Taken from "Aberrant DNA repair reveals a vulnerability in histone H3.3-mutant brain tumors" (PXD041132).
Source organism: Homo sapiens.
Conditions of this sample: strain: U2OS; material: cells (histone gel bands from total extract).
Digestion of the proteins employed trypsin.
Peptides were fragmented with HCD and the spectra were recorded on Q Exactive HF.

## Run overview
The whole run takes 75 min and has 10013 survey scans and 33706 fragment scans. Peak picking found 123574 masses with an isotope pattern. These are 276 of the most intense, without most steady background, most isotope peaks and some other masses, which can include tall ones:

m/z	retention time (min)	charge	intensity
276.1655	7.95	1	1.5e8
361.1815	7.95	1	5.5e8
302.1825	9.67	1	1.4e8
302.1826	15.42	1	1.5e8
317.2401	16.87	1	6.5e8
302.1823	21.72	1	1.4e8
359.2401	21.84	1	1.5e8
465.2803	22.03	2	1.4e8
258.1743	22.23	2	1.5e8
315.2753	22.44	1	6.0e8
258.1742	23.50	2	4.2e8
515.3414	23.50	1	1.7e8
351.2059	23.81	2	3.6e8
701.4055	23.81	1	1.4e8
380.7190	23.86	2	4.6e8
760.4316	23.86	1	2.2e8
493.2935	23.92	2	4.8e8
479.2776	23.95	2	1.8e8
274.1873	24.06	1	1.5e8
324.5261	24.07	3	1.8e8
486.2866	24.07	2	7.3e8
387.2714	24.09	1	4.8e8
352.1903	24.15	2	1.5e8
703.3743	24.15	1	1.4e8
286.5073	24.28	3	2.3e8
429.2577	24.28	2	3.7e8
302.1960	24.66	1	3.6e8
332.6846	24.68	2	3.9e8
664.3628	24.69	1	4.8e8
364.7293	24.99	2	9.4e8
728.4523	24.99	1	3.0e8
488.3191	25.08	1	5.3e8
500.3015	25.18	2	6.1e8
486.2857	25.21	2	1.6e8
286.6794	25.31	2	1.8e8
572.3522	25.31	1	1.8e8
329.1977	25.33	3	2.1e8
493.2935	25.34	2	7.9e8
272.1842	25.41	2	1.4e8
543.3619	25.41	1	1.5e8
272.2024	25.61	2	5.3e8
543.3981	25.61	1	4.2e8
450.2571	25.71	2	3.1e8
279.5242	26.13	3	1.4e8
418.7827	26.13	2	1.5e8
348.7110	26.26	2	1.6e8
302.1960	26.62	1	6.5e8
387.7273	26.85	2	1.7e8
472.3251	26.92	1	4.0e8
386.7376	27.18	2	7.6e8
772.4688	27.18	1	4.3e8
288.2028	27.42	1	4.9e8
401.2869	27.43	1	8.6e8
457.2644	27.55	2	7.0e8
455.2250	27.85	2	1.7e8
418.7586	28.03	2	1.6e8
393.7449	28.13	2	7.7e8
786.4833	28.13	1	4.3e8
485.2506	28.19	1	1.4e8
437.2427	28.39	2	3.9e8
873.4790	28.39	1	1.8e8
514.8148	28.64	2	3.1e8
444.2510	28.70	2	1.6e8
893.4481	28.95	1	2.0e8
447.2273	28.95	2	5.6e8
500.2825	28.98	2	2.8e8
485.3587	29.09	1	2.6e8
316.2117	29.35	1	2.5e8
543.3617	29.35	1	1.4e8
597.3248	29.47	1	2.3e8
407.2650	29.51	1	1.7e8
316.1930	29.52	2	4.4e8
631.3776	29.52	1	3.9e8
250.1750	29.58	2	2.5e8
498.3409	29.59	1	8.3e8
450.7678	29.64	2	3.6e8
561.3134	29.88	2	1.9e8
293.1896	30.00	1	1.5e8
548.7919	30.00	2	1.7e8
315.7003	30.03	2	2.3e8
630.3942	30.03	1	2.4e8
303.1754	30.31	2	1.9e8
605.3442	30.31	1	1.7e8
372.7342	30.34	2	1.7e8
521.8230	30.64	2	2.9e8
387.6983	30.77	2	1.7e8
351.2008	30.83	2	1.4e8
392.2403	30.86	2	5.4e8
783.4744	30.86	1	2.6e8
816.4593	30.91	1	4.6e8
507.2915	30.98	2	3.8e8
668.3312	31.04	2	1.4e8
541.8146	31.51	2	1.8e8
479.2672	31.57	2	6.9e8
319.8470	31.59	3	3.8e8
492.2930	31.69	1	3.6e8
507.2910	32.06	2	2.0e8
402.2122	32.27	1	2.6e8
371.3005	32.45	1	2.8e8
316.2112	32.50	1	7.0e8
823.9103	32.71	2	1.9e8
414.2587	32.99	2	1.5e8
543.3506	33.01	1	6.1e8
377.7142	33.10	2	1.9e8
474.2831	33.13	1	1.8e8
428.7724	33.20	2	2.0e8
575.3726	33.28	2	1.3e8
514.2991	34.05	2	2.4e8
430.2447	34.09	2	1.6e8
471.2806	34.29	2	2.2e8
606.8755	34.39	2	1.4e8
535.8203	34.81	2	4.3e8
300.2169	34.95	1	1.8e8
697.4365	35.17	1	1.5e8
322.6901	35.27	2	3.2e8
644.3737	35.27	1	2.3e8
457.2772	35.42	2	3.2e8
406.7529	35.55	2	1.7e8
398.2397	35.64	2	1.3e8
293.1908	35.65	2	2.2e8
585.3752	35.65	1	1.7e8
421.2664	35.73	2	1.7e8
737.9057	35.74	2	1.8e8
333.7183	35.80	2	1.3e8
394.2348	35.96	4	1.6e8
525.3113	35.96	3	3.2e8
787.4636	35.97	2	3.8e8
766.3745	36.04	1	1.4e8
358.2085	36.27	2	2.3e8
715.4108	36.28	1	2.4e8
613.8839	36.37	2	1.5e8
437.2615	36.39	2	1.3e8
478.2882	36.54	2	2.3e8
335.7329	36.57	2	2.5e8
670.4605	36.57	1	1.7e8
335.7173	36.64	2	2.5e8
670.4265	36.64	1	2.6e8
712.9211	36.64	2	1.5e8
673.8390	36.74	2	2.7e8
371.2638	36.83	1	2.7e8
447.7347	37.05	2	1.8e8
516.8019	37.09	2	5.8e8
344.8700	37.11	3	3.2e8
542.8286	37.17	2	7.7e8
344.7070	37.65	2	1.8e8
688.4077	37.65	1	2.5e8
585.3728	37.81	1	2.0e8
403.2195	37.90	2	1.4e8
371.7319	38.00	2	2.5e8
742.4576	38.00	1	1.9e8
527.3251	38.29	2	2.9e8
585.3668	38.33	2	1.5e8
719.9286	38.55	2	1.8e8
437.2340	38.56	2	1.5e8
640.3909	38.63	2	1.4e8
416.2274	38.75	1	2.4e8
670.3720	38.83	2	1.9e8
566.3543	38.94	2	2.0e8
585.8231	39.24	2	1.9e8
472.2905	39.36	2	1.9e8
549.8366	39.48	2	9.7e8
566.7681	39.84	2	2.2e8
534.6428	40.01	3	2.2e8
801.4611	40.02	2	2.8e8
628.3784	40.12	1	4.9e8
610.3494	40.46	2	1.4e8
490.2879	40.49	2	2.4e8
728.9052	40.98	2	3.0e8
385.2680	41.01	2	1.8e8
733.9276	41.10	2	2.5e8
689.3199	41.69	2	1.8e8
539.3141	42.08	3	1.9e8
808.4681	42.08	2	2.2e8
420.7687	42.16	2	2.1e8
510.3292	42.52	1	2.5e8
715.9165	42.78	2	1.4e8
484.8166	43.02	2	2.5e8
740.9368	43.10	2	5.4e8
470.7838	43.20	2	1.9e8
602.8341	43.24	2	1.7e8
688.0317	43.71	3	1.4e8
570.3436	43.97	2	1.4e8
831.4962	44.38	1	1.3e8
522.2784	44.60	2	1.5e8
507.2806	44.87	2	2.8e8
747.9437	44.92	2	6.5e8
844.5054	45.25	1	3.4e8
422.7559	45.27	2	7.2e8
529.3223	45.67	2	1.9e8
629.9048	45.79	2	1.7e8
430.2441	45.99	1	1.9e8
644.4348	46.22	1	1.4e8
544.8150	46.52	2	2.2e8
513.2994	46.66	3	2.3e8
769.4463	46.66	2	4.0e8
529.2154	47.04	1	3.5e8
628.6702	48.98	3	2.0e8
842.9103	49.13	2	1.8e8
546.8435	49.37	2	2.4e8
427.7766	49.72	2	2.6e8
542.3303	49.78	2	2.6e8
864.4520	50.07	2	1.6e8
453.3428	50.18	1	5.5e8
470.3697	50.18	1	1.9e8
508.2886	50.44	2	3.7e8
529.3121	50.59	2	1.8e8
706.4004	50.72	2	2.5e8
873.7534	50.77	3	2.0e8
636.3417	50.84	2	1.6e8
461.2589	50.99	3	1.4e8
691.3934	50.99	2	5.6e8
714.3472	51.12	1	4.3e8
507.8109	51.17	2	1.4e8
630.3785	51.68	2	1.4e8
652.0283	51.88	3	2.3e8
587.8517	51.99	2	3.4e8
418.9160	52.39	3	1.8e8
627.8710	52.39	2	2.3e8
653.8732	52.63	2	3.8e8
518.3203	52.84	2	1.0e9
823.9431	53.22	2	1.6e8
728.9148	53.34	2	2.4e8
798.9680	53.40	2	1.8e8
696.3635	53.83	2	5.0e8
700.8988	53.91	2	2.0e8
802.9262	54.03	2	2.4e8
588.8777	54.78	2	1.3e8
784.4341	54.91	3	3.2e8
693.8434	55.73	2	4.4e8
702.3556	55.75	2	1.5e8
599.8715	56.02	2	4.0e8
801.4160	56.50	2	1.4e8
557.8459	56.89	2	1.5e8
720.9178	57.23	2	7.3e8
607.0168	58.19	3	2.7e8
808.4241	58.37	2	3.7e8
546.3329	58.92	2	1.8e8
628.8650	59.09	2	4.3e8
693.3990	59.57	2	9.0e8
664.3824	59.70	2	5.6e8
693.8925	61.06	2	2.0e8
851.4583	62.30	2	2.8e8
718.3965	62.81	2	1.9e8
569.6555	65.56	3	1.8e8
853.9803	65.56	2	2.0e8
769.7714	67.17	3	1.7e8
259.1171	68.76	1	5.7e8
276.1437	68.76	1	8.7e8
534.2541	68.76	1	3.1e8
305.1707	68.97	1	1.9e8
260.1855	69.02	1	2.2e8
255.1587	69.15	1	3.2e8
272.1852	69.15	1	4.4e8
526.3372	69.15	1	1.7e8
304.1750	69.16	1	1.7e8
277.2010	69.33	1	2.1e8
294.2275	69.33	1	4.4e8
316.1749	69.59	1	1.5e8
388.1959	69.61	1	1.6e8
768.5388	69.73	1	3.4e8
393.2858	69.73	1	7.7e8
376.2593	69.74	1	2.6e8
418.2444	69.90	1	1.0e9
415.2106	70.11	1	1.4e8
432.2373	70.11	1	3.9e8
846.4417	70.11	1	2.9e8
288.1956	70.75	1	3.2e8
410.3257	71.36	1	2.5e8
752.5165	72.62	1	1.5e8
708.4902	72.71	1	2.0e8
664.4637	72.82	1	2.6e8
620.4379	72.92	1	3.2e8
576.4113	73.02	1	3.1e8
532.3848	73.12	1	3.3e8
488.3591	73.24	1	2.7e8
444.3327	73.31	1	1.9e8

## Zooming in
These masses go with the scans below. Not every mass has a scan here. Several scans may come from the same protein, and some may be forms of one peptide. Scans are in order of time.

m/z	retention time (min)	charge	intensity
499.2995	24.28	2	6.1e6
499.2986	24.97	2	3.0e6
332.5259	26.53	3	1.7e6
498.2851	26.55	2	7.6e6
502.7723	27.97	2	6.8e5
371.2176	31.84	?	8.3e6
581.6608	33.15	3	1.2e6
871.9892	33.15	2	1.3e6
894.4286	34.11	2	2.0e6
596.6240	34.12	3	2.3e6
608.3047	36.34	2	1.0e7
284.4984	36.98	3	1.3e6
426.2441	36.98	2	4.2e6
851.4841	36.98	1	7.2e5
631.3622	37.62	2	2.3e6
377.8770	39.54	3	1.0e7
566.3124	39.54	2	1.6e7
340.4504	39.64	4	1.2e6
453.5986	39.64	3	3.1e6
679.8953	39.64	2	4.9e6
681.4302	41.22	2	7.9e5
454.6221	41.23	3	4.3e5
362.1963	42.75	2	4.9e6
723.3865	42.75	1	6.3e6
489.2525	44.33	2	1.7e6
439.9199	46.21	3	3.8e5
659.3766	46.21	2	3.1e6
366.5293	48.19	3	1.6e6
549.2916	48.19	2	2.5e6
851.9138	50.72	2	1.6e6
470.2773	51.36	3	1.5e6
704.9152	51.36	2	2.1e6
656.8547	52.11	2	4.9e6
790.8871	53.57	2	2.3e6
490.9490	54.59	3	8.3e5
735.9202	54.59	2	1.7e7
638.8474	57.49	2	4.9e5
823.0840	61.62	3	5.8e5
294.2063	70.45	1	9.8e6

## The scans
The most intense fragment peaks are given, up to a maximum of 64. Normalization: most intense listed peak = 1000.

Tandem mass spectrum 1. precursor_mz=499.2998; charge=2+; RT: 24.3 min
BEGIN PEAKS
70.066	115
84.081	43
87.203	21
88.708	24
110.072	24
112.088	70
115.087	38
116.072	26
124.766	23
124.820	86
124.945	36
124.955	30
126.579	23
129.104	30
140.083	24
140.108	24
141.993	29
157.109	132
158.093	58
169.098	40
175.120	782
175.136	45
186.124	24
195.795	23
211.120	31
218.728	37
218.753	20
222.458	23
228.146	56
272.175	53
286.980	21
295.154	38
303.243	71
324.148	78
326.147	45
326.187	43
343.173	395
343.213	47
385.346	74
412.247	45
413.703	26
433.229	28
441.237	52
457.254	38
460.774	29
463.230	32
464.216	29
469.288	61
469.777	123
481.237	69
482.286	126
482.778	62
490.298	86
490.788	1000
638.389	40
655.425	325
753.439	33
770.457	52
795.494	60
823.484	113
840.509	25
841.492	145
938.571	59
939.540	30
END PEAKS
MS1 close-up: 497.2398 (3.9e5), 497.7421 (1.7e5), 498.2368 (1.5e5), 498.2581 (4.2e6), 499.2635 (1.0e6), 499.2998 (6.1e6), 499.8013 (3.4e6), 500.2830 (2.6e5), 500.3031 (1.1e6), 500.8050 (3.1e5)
Possible identities:
1) RADK(prop)KPAR (possible)
2) RADKK(prop)PAR (unlikely)
Localization is not certain.
Peak identities, taking the likeliest candidate:
70.066: P immonium
84.081: K-NH3 immonium
112.088: R-NH3 immonium
157.109: y1-H2O
158.093: y1-NH3
169.098: int PA
175.120: y1
211.120: b2-NH3
228.146: b2
326.147: b3-NH3
326.187: y3-NH3
343.173: b3
343.213: y3
412.247: b7^2
490.298: prec-H2O^2
490.788: prec-NH3^2
655.425: y5
770.457: y6
823.484: b7
841.492: y7

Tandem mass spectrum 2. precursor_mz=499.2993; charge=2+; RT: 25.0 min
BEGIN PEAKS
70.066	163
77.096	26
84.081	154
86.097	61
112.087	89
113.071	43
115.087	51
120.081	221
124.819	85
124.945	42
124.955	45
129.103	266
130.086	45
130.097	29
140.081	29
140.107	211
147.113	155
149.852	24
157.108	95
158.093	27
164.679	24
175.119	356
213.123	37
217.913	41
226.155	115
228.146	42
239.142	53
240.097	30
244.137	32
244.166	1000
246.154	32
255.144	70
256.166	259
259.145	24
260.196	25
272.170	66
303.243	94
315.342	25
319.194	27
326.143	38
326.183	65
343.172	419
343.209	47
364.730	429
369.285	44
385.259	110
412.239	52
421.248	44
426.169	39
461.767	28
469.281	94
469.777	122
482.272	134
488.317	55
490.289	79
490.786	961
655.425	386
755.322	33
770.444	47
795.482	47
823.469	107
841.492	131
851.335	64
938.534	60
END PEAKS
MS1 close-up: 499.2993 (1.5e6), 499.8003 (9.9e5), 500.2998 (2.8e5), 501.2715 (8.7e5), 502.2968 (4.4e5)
Possible identities:
1) RADK(prop)KPAR (possible)
2) RADKK(prop)PAR (unlikely)
Localization is not certain.
Peak identities, taking the likeliest candidate:
70.066: P immonium
84.081: K-NH3 immonium
112.087: R-NH3 immonium
157.108: y1-H2O
158.093: y1-NH3
175.119: y1
228.146: b2
246.154: y2
255.144: b4-H2O^2
319.194: b5-H2O^2
326.143: b3-NH3
326.183: y3-NH3
343.172: b3
343.209: y3
412.239: b7^2
421.248: y7^2
490.289: prec-H2O^2
490.786: prec-NH3^2
655.425: y5
770.444: y6
795.482: a7
823.469: b7
841.492: y7

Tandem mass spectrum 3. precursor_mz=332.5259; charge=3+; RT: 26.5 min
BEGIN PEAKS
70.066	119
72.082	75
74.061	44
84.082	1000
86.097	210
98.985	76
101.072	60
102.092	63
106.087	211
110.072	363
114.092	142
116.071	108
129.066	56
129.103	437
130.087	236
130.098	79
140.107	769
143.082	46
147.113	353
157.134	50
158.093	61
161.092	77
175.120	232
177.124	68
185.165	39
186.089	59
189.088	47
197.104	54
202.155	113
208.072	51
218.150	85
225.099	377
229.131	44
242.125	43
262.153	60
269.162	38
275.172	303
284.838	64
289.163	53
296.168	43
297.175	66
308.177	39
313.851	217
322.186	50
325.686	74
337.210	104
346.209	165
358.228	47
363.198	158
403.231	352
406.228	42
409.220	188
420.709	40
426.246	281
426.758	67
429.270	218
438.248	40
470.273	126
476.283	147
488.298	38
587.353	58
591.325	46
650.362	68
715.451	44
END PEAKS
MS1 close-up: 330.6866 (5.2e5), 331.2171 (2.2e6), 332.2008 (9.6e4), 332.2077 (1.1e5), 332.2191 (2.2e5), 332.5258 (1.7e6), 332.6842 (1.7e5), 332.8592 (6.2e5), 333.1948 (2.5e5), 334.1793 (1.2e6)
Possible identities:
1) SHK(prop)K(prop)GAGAK (probable)
Peak identities:
74.061: y1^2
84.082: K-NH3 immonium
110.072: H immonium
129.103: y1-H2O
130.087: y1-NH3
147.113: y1
186.089: int GAG
197.104: a2
218.150: y2
225.099: b2
275.172: y3
297.175: b4^2
325.686: b5^2
346.209: y4
403.231: y5
409.220: b3
587.353: y6
650.362: b5

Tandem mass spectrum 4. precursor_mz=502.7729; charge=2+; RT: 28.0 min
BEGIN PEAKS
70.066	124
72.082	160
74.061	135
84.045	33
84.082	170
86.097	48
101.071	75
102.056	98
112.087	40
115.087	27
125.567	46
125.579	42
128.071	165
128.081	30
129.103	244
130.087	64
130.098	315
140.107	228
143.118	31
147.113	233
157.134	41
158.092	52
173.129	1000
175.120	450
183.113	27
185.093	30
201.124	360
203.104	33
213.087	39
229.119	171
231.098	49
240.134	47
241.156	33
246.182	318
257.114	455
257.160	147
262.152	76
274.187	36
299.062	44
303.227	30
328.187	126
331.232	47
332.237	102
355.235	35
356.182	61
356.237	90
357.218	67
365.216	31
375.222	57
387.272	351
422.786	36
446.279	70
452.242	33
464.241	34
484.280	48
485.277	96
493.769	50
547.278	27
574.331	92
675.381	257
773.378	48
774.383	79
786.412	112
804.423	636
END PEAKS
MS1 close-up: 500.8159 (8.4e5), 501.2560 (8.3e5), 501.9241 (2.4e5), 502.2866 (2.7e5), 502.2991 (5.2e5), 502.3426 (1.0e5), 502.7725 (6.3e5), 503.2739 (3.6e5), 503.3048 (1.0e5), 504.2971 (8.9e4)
Possible identities:
1) TVETQK(prop)SR (probable)
Peak identities:
72.082: V immonium
74.061: a1
84.045: E-H2O immonium
101.071: Q immonium
102.056: E immonium
112.087: R-NH3 immonium
158.092: y1-NH3
173.129: a2
175.120: y1
183.113: b2-H2O
201.124: b2
203.104: int ET-CO
213.087: int ET-H2O
229.119: int VE
231.098: int ET
262.152: y2
446.279: y3
493.769: prec-H2O^2
574.331: y4
675.381: y5
786.412: y6-H2O
804.423: y6

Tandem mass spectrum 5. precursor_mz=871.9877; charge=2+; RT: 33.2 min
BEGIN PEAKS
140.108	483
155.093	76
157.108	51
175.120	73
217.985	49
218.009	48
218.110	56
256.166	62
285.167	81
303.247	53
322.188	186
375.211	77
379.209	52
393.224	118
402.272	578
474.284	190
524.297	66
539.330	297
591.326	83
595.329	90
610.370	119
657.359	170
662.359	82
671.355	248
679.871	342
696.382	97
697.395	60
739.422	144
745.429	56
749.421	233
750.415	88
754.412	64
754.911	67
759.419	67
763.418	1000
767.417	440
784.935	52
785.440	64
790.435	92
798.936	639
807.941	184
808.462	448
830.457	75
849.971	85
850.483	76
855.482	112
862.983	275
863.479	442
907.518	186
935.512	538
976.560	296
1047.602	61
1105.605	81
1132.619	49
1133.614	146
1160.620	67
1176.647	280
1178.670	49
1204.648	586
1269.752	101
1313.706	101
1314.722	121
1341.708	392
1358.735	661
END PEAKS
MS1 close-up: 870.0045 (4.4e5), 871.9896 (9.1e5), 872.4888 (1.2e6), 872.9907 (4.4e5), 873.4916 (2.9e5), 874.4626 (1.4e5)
Possible identities:
1) RGAPAAATAPAPTAHK(prop)AK (probable)
Peak identities:
256.166: int K(prop)A
285.167: b3
322.188: int HK(prop)
375.211: b9-H2O^2
393.224: int AHK(prop)
402.272: y3
524.297: b6
539.330: y4
591.326: int PTAHK(prop)
595.329: b7
610.370: y5
662.359: b15-H2O^2
671.355: b15^2
696.382: b8
739.422: a9
754.412: b16-H2O^2
754.911: b16-NH3^2
763.418: b16^2
767.417: b9
784.935: y17-H2O^2
785.440: y17-H2O^2 M+1
790.435: b17-NH3^2
798.936: b17^2
808.462: y7
862.983: prec-H2O^2
863.479: prec-NH3^2
907.518: a11
935.512: b11
976.560: y9
1047.602: y10
1133.614: b13
1176.647: a14
1204.648: b14
1313.706: a15
1341.708: b15

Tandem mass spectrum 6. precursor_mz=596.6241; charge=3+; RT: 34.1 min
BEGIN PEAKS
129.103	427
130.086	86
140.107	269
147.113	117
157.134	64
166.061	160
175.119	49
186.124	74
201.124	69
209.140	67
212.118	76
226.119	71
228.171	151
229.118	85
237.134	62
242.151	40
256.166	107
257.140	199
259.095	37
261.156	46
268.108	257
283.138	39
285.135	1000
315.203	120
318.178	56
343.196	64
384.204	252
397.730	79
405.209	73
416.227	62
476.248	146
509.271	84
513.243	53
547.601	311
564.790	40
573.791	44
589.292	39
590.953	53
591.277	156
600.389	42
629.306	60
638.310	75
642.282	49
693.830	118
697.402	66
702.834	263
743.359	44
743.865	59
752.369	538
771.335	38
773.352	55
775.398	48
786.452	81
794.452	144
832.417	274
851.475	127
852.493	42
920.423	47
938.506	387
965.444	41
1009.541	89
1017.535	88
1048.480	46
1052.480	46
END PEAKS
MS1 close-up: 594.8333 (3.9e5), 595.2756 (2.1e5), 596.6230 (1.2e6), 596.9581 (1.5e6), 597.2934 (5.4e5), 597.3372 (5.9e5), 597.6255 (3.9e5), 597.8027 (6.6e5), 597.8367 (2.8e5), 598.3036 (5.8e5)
Possible identities:
1) FHVEEEGKGK(prop)DASGNK (probable)
Peak identities:
129.103: y1-H2O
130.086: y1-NH3
147.113: y1
186.124: int GK
201.124: int VE-CO
209.140: int HV-CO
229.118: int VE
237.134: int HV
242.151: int GK(prop)
257.140: a2
259.095: int EE
261.156: y2
285.135: b2
318.178: y3
384.204: b3
405.209: y4
476.248: y5
509.271: y10^2
513.243: b4
547.601: y15^3
564.790: y11-H2O^2
573.791: y11^2
590.953: prec-NH3^3
591.277: y6
629.306: y12-H2O^2
638.310: y12^2
642.282: b5
693.830: y13-H2O^2
702.834: y13^2
743.359: y14-H2O^2
743.865: y14-NH3^2
752.369: y14^2
771.335: b6
775.398: y7
832.417: y8
1017.535: y10

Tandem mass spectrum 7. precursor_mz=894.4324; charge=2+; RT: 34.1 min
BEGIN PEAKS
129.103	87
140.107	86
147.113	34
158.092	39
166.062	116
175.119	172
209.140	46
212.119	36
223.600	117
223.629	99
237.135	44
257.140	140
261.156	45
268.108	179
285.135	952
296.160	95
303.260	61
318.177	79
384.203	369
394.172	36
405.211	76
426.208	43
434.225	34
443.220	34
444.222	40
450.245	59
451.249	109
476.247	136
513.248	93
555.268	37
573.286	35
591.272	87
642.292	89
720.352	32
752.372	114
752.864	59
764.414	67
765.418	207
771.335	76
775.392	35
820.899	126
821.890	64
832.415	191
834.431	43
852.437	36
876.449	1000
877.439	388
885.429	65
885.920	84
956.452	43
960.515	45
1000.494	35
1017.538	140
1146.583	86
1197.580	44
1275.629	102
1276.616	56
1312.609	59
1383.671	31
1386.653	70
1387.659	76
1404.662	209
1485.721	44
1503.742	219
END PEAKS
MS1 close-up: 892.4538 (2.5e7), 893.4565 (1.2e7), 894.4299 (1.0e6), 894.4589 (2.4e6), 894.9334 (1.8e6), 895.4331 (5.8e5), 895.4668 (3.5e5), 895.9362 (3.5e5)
The same neutral mass as scan 6, in a different charge state and at about the same time. Recurring here: that scan's y3, y4, y5, y6, y7, y8, y10 and y14^2.
Possible identities:
1) FHVEEEGKGK(prop)DASGNK (probable)
Peak identities:
129.103: y1-H2O
147.113: y1
209.140: int HV-CO
237.135: int HV
257.140: a2
261.156: y2
285.135: b2
318.177: y3
384.203: b3
405.211: y4
476.247: y5
513.248: b4
591.272: y6
642.292: b5
752.372: y14^2
771.335: b6
775.392: y7
820.899: y15^2
832.415: y8
885.429: prec-H2O^2
885.920: prec-NH3^2
956.452: b8
960.515: y9
1000.494: y10-NH3
1017.538: y10
1146.583: y11
1197.580: b10
1275.629: y12
1312.609: b11
1383.671: b12
1386.653: y13-H2O
1387.659: y13-NH3
1404.662: y13
1485.721: y14-H2O
1503.742: y14

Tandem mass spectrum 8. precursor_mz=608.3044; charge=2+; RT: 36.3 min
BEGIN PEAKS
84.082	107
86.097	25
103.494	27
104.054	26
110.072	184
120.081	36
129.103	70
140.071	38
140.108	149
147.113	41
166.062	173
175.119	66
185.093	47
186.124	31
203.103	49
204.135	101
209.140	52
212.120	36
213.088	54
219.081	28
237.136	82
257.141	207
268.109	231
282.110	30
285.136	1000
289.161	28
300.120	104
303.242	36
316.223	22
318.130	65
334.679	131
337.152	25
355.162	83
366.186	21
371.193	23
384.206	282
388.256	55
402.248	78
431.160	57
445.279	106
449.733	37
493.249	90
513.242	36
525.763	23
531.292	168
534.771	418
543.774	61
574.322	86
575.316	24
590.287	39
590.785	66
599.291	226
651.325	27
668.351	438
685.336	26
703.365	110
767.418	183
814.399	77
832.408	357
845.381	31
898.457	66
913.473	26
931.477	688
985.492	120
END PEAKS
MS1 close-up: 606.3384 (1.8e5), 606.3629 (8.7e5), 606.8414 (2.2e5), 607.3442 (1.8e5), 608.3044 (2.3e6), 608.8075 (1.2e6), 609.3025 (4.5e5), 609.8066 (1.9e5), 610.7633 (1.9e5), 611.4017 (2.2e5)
Relative to scan 7, the neutral mass is about 572.26 Da lighter. Recurring here: scan 7's b2, b3, b4 and y1. Shifted by that mass: that scan's y9 to 388.256 (y3 here), y10 to 445.279 (y4 here), y11 to 574.322 (y5 here), y12 to 703.365 (y6 here), y13 to 832.408 (y7 here).
Possible identities:
1) FHVEEEGK(prop)GK (probable)
Peak identities:
84.082: K-NH3 immonium
110.072: H immonium
120.081: F immonium
129.103: y1-H2O
147.113: y1
186.124: y2-H2O
204.135: y2
209.140: int HV-CO
237.136: int HV
257.141: a2
285.136: b2
371.193: int EGK(prop)
384.206: b3
388.256: y3
445.279: y4
513.242: b4
525.763: y9-H2O^2
534.771: y9^2
574.322: y5
703.365: y6
814.399: y7-H2O
832.408: y7
913.473: y8-H2O
931.477: y8

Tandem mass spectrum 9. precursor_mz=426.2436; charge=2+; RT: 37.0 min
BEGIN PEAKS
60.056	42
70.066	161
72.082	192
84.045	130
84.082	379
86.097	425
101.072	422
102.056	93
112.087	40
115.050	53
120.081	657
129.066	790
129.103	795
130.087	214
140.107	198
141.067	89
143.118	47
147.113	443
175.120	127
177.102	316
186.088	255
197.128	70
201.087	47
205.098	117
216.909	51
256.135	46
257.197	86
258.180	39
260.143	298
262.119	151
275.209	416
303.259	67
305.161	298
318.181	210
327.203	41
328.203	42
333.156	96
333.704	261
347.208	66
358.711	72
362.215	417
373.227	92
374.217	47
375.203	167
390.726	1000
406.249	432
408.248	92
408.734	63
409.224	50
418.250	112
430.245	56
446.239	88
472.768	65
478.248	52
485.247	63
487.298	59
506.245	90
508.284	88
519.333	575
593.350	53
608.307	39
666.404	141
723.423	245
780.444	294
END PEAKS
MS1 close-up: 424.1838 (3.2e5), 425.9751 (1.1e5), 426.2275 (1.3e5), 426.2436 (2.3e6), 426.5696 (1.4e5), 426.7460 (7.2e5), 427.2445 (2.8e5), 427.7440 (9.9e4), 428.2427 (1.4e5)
Possible identities:
1) AGGFLMKK (confident)
Peak identities:
84.082: K-NH3 immonium
86.097: L/I immonium
101.072: a2
115.050: int GG
120.081: F immonium
129.066: b2
129.103: y1-H2O
130.087: y1-NH3
147.113: y1
177.102: int GF-CO
186.088: b3
205.098: int GF
257.197: y2-H2O
258.180: y2-NH3
260.143: int MK
262.119: int GGF
275.209: y2
305.161: a4
318.181: int GFL
333.156: b4
333.704: y5^2
362.215: y6^2
373.227: int LMK
375.203: int GGFL
390.726: y7^2
406.249: y3
446.239: b5
519.333: y4
666.404: y5
723.423: y6
780.444: y7

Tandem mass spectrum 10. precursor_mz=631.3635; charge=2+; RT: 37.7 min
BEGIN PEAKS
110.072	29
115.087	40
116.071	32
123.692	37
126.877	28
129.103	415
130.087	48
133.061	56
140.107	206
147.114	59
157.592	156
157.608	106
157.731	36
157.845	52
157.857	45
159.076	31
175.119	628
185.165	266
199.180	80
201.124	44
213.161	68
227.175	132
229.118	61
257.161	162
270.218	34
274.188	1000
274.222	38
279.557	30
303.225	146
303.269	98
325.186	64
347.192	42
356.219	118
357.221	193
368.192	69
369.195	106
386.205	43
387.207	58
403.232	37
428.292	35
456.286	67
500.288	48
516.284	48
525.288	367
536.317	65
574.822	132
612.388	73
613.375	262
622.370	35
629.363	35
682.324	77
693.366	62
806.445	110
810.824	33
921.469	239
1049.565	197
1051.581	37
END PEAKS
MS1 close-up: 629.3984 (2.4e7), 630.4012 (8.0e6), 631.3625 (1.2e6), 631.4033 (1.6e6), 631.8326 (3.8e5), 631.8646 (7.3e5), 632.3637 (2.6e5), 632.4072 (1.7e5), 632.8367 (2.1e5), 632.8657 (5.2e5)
Possible identities:
1) IVKDLMSKAEK (confident)
Peak identities:
129.103: y1-H2O
130.087: y1-NH3
147.114: y1
185.165: a2
213.161: b2
347.192: y3
456.286: b4
516.284: y9-H2O^2
525.288: y9^2
574.822: y10^2
622.370: prec-H2O^2
693.366: y6
806.445: y7
921.469: y8
1049.565: y9

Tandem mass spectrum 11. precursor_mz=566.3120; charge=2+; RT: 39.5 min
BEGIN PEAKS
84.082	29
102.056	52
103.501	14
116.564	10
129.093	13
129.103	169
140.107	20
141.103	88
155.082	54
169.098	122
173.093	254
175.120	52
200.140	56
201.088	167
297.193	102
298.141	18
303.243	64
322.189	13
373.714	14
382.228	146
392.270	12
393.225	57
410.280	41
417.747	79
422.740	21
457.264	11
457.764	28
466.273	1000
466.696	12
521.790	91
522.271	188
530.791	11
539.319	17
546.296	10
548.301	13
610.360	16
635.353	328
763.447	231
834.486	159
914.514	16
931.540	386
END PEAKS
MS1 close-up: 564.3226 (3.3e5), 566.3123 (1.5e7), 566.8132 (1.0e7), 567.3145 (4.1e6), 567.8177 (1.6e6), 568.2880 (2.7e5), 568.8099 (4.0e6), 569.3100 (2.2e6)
Possible identities:
1) AEPAKIEAFR (confident)
Peak identities:
84.082: K-NH3 immonium
102.056: E immonium
141.103: int PA-CO
169.098: int PA
173.093: a2
175.120: y1
200.140: int AK
201.088: b2
297.193: int PAK
298.141: b3
322.189: y2
373.714: y6-NH3^2
382.228: y6^2
393.225: y3
410.280: int PAKI
417.747: y7^2
457.264: y8-H2O^2
457.764: y8-NH3^2
466.273: y8^2
521.790: y9-H2O^2
522.271: y4
530.791: y9^2
539.319: int PAKIE
610.360: b6
635.353: y5
763.447: y6
834.486: y7
914.514: y8-NH3
931.540: y8

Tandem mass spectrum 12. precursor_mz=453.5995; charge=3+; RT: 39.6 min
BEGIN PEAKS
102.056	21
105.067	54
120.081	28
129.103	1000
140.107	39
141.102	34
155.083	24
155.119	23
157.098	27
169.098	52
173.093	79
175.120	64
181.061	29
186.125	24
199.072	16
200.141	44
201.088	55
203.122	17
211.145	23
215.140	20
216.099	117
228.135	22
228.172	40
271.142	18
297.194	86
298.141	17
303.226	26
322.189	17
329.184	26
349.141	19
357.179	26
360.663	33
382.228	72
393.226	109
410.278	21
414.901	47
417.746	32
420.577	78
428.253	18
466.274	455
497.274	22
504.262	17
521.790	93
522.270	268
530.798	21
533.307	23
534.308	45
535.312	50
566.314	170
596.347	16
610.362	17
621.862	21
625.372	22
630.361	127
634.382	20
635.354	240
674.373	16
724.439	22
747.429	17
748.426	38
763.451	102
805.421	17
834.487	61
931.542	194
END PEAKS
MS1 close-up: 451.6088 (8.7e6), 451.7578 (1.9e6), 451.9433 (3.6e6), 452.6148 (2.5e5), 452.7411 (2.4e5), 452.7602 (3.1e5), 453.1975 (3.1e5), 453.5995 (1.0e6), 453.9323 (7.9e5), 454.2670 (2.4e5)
Against scan 11, this peptide measures about 227.17 Da heavier. The peaks in common include scan 11's y5, y6, y6^2, y7, y7^2, y8, y8^2 and y9^2. Moved by the same mass: that scan's b2 to 428.253 (b4 here).
Possible identities:
1) VKAEPAKIEAFR (confident)
Peak identities:
102.056: E immonium
120.081: F immonium
141.102: b3-H2O^2
169.098: int PA
173.093: int AE-CO
175.120: y1
200.141: int KA
201.088: int AE
211.145: b2-NH3
228.172: b2
297.194: int PAK
298.141: int AEP
322.189: y2
329.184: int KAE
382.228: y6^2
393.226: y3
410.278: int PAKI
417.746: y7^2
420.577: y11^3
428.253: b4
466.274: y8^2
504.262: y4-H2O
521.790: y9-H2O^2
522.270: y4
530.798: y9^2
566.314: y10^2
596.347: b6
610.362: int PAKIEA
630.361: y11^2
635.354: y5
724.439: b7
763.451: y6
834.487: y7
931.542: y8

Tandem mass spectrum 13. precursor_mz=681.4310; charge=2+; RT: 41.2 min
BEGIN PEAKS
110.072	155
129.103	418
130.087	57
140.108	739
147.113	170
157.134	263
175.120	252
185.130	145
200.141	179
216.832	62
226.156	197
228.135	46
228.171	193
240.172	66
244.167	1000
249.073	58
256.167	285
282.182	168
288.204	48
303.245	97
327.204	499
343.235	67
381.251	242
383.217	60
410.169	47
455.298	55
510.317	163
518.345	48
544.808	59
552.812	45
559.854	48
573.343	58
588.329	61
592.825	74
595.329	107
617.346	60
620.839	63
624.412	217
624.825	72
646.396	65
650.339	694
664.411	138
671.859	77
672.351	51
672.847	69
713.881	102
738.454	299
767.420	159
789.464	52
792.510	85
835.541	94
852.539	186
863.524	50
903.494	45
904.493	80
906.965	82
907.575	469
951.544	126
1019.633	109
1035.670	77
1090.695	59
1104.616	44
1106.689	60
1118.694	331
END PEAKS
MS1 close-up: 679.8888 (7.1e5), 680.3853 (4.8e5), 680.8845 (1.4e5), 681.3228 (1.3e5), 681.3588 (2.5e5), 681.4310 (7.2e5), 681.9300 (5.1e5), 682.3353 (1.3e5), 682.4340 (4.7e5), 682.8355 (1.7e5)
Possible identities:
1) K(prop)AAKPSVPK(prop)VPK (probable)
Peak identities:
129.103: y1-H2O
130.087: y1-NH3
147.113: y1
157.134: a1
200.141: int AK
226.156: y2-H2O
228.171: a2
244.167: y2
256.167: b2
282.182: int PK(prop)
327.204: b3
343.235: y3
381.251: int VPK(prop)
455.298: b4
510.317: b9^2
559.854: b10^2
624.412: y5
738.454: b7
792.510: y7-H2O
907.575: y8
1019.633: b9
1035.670: y9
1106.689: y10
1118.694: b10

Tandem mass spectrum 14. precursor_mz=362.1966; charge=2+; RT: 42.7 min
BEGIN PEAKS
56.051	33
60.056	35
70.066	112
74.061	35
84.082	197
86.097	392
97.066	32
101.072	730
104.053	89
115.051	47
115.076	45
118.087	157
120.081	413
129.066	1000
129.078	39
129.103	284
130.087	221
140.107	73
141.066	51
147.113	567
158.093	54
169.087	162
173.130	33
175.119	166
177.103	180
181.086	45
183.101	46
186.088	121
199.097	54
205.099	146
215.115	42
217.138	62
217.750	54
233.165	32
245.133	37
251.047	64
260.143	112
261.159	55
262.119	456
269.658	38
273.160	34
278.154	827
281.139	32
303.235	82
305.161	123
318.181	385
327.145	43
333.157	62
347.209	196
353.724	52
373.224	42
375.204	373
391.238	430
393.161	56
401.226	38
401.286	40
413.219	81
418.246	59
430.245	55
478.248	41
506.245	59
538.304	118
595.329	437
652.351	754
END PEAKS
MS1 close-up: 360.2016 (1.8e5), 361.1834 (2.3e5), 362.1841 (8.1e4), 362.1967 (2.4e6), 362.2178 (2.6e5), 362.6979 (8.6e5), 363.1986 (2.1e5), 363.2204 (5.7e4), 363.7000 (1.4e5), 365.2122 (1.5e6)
Compared with scan 9, this peptide measures about 128.09 Da lighter. Shared peaks include scan 9's b2, b3, b4 and y1. Moved by the same mass, divided by the ion's charge: scan 9's y3 to 278.154 (y2 here), y4 to 391.238 (y3 here), y5 to 538.304 (y4 here), y5^2 to 269.658 (y4^2 here), y6 to 595.329 (y5 here).
Possible identities:
1) AGGFLMK (confident)
Peak identities:
84.082: K-NH3 immonium
86.097: L/I immonium
101.072: a2
104.053: M immonium
115.051: int GG
120.081: F immonium
129.066: b2
129.103: y1-H2O
130.087: y1-NH3
147.113: y1
158.093: a3
177.103: int GF-CO
186.088: b3
205.099: int GF
217.138: int LM-CO
233.165: int FL-CO
245.133: int LM
260.143: y2-H2O
261.159: int FL
262.119: int GGF
269.658: y4^2
278.154: y2
305.161: a4
318.181: int GFL
333.157: b4
375.204: int GGFL
391.238: y3
538.304: y4
595.329: y5
652.351: y6

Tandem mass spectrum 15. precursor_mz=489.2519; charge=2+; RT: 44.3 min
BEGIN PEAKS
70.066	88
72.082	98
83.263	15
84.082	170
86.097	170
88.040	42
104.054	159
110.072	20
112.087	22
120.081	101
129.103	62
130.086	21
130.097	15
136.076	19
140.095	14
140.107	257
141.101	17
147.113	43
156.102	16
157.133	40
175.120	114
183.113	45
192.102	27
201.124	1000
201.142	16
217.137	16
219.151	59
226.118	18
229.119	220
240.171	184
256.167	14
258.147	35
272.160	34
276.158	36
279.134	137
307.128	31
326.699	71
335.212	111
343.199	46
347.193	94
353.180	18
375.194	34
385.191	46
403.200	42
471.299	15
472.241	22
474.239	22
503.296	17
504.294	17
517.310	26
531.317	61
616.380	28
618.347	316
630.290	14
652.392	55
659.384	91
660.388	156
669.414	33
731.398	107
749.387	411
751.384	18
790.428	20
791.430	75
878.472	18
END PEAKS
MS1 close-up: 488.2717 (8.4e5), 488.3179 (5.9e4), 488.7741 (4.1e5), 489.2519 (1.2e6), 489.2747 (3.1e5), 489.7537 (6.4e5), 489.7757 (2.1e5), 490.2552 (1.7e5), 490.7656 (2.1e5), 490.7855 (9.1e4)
Possible identities:
1) DLMSK(prop)AEK (probable)
Peak identities:
84.082: K-NH3 immonium
86.097: L/I immonium
88.040: a1
104.054: M immonium
129.103: y1-H2O
130.086: y1-NH3
147.113: y1
201.124: a2
229.119: b2
256.167: int K(prop)A
258.147: y2-H2O
272.160: int SK(prop)
276.158: y2
343.199: int SK(prop)A
347.193: y3
375.194: y6^2
385.191: int MSK(prop)-H2O
403.200: int MSK(prop)
472.241: int SK(prop)AE
474.239: int MSK(prop)A
531.317: y4
618.347: y5
749.387: y6

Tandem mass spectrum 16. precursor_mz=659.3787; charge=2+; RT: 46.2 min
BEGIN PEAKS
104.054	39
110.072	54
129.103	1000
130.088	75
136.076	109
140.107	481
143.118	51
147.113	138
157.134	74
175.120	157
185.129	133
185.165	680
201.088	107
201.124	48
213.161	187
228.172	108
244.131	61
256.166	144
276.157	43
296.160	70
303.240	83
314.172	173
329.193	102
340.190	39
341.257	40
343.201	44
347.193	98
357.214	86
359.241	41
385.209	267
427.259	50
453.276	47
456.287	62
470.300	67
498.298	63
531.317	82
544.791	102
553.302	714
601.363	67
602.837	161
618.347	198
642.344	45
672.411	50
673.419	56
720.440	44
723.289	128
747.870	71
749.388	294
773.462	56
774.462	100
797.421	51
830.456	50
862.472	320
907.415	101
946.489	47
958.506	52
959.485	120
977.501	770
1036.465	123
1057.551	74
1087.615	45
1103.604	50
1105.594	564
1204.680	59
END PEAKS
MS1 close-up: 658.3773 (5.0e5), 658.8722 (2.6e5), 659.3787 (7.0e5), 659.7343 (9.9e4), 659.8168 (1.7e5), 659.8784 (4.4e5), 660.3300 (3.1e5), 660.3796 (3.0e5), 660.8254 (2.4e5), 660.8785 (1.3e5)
Against scan 10, this peptide measures about 56.03 Da heavier. Recurring here: that scan's b2, b4, y1 and y3. Shifted by that mass, divided by the ion's charge: scan 10's y6 to 749.388, y7 to 862.472, y8 to 977.501, y9 to 1105.594, y9^2 to 553.302.
Possible identities:
1) IVKDLMSK(prop)AEK (probable)
Peak identities:
104.054: M immonium
129.103: y1-H2O
130.088: y1-NH3
147.113: y1
185.165: a2
201.088: int AE
213.161: b2
228.172: int VK
244.131: int KD
256.166: int K(prop)A
276.157: y2
341.257: b3
343.201: int VKD
347.193: y3
357.214: int KDL
385.209: int K(prop)AE
456.287: b4
531.317: y4
544.791: y9-NH3^2
553.302: y9^2
602.837: y10^2
618.347: y5
749.388: y6
862.472: y7
959.485: y8-H2O
977.501: y8
1105.594: y9

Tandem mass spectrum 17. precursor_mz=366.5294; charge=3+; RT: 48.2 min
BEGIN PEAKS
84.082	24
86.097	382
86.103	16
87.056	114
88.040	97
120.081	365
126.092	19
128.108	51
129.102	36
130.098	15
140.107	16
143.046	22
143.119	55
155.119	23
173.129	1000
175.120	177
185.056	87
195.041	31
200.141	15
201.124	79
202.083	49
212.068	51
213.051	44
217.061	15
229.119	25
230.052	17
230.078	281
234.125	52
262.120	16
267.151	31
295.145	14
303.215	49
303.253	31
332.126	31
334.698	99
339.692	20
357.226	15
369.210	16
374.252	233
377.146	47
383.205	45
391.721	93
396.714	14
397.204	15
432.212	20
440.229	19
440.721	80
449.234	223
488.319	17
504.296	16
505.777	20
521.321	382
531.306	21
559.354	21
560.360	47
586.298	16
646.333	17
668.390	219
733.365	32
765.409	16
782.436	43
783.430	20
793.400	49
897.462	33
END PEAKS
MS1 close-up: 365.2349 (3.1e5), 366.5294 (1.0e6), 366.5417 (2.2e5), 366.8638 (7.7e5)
Possible identities:
1) SLDNFFAKR (confident)
Peak identities:
84.082: K-NH3 immonium
86.097: L/I immonium
87.056: N immonium
88.040: D immonium
120.081: F immonium
173.129: a2
175.120: y1
200.141: int AK
201.124: b2
202.083: int DN-CO
229.119: int LD
230.078: int DN
234.125: int NF-CO
262.120: int NF
267.151: int FF-CO
295.145: int FF
303.215: y2
334.698: y5^2
357.226: y3-NH3
374.252: y3
377.146: int DNF
383.205: y6-NH3^2
391.721: y6^2
440.229: y7-H2O^2
440.721: y7-NH3^2
449.234: y7^2
504.296: y4-NH3
505.777: y8^2
521.321: y4
668.390: y5
765.409: y6-NH3
782.436: y6
897.462: y7

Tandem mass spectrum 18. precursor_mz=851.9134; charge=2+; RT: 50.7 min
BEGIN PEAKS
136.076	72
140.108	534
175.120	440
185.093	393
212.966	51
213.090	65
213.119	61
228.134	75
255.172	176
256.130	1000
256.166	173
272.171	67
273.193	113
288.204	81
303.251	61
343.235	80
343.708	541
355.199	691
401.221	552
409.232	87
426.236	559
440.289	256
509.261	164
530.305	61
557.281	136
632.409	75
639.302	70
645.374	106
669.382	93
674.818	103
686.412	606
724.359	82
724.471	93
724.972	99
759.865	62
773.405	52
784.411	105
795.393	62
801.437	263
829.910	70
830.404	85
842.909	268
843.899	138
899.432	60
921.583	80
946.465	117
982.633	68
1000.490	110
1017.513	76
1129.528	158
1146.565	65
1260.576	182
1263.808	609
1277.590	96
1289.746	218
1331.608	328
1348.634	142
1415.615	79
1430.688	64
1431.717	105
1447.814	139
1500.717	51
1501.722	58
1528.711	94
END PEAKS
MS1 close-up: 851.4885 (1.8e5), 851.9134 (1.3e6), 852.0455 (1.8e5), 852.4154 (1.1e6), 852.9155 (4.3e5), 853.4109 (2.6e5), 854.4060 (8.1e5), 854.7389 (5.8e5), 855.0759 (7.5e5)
Possible identities:
1) (ac)-AAAVAMETDDAGNRLR (confident)
Peak identities:
175.120: y1
185.093: b2
228.134: a3
256.130: b3
288.204: y2
355.199: b4
426.236: b5
509.261: y9^2
557.281: b6
639.302: y11^2
669.382: y6-NH3
674.818: y12^2
686.412: y6
724.359: y13^2
759.865: y14^2
784.411: y7-NH3
795.393: y15^2
801.437: y7
842.909: prec-H2O^2
899.432: y8-NH3
1000.490: y9-NH3
1017.513: y9
1129.528: y10-NH3
1146.565: y10
1260.576: y11-NH3
1277.590: y11
1331.608: y12-NH3
1348.634: y12
1415.615: b14
1430.688: y13-NH3
1500.717: y14-H2O
1501.722: y14-NH3
1528.711: b15

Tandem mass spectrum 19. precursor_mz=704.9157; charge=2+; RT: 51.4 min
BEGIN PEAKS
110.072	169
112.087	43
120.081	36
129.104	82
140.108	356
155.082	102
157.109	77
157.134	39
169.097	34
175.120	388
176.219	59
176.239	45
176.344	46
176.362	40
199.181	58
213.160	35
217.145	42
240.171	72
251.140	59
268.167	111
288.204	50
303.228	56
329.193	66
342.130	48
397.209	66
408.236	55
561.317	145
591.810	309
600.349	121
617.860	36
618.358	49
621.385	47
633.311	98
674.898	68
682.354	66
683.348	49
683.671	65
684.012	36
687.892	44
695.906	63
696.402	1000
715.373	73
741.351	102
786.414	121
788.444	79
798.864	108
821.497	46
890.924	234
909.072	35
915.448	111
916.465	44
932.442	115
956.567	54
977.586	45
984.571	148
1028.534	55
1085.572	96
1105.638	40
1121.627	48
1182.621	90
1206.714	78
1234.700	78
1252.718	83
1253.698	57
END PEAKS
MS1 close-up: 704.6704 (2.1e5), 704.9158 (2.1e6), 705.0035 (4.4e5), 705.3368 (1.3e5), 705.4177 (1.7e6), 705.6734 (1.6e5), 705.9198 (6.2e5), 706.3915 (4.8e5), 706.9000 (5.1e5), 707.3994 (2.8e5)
Possible identities:
1) RFQGVSLPVHLR (confident)
Peak identities:
110.072: H immonium
112.087: R-NH3 immonium
120.081: F immonium
157.109: y1-H2O
175.120: y1
288.204: y2
408.236: y3-NH3
561.317: b10^2
617.860: b11^2
618.358: y11-NH3^2
621.385: y5
695.906: prec-H2O^2
696.402: prec-NH3^2
788.444: b7
821.497: y7
956.567: a9
977.586: y9
984.571: b9
1105.638: y10
1121.627: b10
1206.714: a11
1234.700: b11
1252.718: y11

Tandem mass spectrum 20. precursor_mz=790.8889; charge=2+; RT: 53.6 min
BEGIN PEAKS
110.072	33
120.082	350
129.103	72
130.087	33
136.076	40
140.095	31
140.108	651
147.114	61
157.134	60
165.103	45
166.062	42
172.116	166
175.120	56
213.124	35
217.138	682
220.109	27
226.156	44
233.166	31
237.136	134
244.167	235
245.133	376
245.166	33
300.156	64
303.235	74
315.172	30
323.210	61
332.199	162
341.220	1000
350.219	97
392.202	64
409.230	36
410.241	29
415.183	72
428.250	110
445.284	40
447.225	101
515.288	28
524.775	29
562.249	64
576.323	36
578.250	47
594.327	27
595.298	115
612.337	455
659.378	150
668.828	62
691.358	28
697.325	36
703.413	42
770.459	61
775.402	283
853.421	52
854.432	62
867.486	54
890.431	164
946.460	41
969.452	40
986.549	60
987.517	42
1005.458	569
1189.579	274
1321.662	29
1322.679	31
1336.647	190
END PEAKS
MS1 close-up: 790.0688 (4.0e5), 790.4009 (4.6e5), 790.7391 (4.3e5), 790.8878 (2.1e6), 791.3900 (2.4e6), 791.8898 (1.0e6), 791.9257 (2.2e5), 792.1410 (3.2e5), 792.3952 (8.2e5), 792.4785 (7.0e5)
Possible identities:
1) MLFK(prop)DDYPSSPPK (probable)
Peak identities:
120.082: F immonium
129.103: y1-H2O
130.087: y1-NH3
136.076: Y immonium
147.114: y1
217.138: a2
226.156: y2-H2O
244.167: y2
245.133: b2
300.156: int K(prop)D
323.210: y3-H2O
332.199: int FK(prop)
341.220: y3
392.202: b3
410.241: y4-H2O
415.183: int K(prop)DD
428.250: y4
445.284: int LFK(prop)
447.225: int FK(prop)D
515.288: y5
576.323: b4
578.250: int K(prop)DDY
594.327: y6-H2O
595.298: y10^2
612.337: y6
668.828: y11^2
691.358: b5
775.402: y7
890.431: y8
969.452: b7
1005.458: y9
1189.579: y10
1336.647: y11

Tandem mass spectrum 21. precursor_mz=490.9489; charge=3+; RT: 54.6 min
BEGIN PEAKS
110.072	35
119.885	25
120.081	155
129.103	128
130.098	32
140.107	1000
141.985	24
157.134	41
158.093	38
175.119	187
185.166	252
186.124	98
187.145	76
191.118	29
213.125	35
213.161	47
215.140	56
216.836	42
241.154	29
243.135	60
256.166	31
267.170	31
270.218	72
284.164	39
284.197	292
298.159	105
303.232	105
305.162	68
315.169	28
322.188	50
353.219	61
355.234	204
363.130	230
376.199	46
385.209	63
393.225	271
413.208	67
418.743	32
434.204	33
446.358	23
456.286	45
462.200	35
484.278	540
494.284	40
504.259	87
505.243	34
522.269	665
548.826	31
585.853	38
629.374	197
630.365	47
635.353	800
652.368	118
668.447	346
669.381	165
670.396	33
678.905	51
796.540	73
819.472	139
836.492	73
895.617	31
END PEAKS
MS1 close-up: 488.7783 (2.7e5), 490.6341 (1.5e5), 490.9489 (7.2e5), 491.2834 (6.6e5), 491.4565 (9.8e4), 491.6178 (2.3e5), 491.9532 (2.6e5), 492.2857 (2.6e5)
Relative to scan 12, this peptide measures about 112.05 Da heavier. The peaks in common include scan 12's y1, y2, y3, y4 and y5. Moved by the same mass: scan 12's b7 to 836.492.
Possible identities:
1) VK(prop)AEPAK(prop)IEAFR (probable)
Peak identities:
120.081: F immonium
158.093: y1-NH3
175.119: y1
215.140: int IE-CO
243.135: int IE
256.166: int K(prop)A
267.170: b2-NH3
284.197: b2
305.162: y2-NH3
322.188: y2
353.219: int PAK(prop)
355.234: b3
376.199: y3-NH3
385.209: int K(prop)AE
393.225: y3
456.286: a4
484.278: b4
494.284: y8^2
504.259: y4-H2O
505.243: y4-NH3
522.269: y4
635.353: y5
652.368: b6
819.472: y6
836.492: b7

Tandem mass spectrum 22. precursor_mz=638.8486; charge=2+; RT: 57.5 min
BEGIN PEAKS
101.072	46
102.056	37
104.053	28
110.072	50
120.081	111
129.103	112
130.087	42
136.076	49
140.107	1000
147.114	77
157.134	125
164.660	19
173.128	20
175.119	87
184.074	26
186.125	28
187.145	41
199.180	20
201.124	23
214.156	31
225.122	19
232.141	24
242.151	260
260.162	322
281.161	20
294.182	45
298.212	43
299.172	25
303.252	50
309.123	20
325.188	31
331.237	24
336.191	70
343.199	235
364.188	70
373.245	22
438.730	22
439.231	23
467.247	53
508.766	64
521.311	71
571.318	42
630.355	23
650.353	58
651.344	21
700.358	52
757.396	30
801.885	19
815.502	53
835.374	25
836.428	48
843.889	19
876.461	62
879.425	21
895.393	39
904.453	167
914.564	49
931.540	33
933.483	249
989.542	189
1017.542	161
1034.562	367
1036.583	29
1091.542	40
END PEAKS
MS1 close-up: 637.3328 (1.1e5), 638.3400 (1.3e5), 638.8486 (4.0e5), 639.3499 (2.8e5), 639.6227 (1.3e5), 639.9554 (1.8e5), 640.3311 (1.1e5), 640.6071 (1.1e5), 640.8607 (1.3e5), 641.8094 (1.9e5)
Possible identities:
1) K(prop)GTPWEGGLFK with an M+1 precursor (possible)
Peak identities:
102.056: E immonium
120.081: F immonium
129.103: y1-H2O
130.087: y1-NH3
147.114: y1
157.134: a1
214.156: a2
225.122: b2-NH3
242.151: b2
294.182: y2
325.188: b3-H2O
343.199: b3
467.247: y8^2
508.766: y9-H2O^2
521.311: y5
650.353: y6
836.428: y7
933.483: y8
1091.542: y10

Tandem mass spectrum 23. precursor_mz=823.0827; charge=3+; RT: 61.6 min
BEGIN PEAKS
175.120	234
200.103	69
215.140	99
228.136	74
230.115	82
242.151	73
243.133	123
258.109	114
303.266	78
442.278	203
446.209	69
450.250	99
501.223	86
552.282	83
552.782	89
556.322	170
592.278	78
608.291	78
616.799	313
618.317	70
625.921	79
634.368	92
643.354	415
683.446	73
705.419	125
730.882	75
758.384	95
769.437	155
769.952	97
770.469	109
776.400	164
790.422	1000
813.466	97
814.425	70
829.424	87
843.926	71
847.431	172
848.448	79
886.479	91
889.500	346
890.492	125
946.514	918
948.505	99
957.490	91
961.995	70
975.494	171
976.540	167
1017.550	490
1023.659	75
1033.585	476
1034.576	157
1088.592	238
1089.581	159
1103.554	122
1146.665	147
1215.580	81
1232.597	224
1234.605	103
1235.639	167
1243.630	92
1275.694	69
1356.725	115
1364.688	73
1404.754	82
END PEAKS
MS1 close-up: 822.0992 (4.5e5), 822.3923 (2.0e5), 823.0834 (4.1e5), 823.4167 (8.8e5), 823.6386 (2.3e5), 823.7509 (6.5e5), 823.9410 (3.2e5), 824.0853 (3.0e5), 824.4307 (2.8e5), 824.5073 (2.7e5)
Possible identities:
1) TGASFQK(prop)AQQEFAAGVFSNPAVR (probable)
Peak identities:
175.120: y1
200.103: int AQ
228.136: int AGV
230.115: b3
258.109: int QE
442.278: y4
446.209: b5-H2O
552.282: b10^2
552.782: b10^2 M+1
556.322: y5
592.278: b6
608.291: b11-NH3^2
616.799: b11^2
643.354: y6
758.384: b7-H2O
776.400: b7
790.422: y7
829.424: b8-H2O
847.431: b8
889.500: y8
946.514: y9
957.490: b9-H2O
975.494: b9
1017.550: y10
1088.592: y11
1103.554: b10
1215.580: b11-NH3
1232.597: b11
1364.688: y13

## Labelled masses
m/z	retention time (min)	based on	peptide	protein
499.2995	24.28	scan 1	RADK(prop)KPAR (site uncertain)	H1-10
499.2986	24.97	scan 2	RADK(prop)KPAR (site uncertain)	H1-10
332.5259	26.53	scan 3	SHK(prop)K(prop)GAGAK	H1-10
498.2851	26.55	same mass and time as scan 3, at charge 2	SHK(prop)K(prop)GAGAK	H1-10
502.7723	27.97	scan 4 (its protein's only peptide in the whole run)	TVETQK(prop)SR	TRIM21 (rests on one peptide)
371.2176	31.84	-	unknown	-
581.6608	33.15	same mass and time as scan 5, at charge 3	RGAPAAATAPAPTAHK(prop)AK	H1-10
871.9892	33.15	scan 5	RGAPAAATAPAPTAHK(prop)AK	H1-10
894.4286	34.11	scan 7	FHVEEEGKGK(prop)DASGNK	PGK1
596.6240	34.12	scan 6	FHVEEEGKGK(prop)DASGNK	PGK1
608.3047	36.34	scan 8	FHVEEEGK(prop)GK	PGK1
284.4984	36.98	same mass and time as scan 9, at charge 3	AGGFLMKK	PGK1
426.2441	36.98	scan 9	AGGFLMKK	PGK1
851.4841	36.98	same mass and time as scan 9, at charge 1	AGGFLMKK	PGK1
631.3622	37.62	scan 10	IVKDLMSKAEK	PGK1
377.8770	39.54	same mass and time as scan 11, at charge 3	AEPAKIEAFR	PGK1
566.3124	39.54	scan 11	AEPAKIEAFR	PGK1
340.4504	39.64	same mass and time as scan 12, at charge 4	VKAEPAKIEAFR	PGK1
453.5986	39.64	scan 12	VKAEPAKIEAFR	PGK1
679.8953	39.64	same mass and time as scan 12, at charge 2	VKAEPAKIEAFR	PGK1
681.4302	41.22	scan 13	K(prop)AAKPSVPK(prop)VPK	H1-10
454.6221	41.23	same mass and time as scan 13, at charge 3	K(prop)AAKPSVPK(prop)VPK	H1-10
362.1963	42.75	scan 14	AGGFLMK	PGK1
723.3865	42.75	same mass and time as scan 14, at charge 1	AGGFLMK	PGK1
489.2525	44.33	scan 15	DLMSK(prop)AEK	PGK1
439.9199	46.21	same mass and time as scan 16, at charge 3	IVKDLMSK(prop)AEK	PGK1
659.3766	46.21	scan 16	IVKDLMSK(prop)AEK	PGK1
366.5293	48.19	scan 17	SLDNFFAKR	CDV3
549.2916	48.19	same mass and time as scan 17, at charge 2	SLDNFFAKR	CDV3
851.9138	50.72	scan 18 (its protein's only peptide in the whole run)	(ac)-AAAVAMETDDAGNRLR	MED31 (rests on one peptide)
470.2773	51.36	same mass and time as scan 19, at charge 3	RFQGVSLPVHLR	MRPL39
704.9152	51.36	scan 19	RFQGVSLPVHLR	MRPL39
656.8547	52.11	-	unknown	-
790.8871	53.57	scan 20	MLFK(prop)DDYPSSPPK	UBE2I
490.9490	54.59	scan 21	VK(prop)AEPAK(prop)IEAFR	PGK1
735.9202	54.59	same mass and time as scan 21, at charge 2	VK(prop)AEPAK(prop)IEAFR	PGK1
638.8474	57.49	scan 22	K(prop)GTPWEGGLFK with an M+1 precursor (only a guess)	UBE2I, if the peptide is right
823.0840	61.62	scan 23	TGASFQK(prop)AQQEFAAGVFSNPAVR	SCAMP3
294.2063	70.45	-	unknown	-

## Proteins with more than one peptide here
- Scans 1, 2, 3, 5 and 13: 4 peptides of Histone H1.10 (H1-10, Q92522). These scans cover residues 128-145, 156-163, 171-179 and 199-210 of its 213 residues.
- Scans 6, 7, 8, 9, 10, 11, 12, 14, 15, 16 and 21: 8 peptides of Phosphoglycerate kinase 1 (PGK1, P00558). These scans cover residues 124-151, 185-192 and 265-275 of its 417 residues.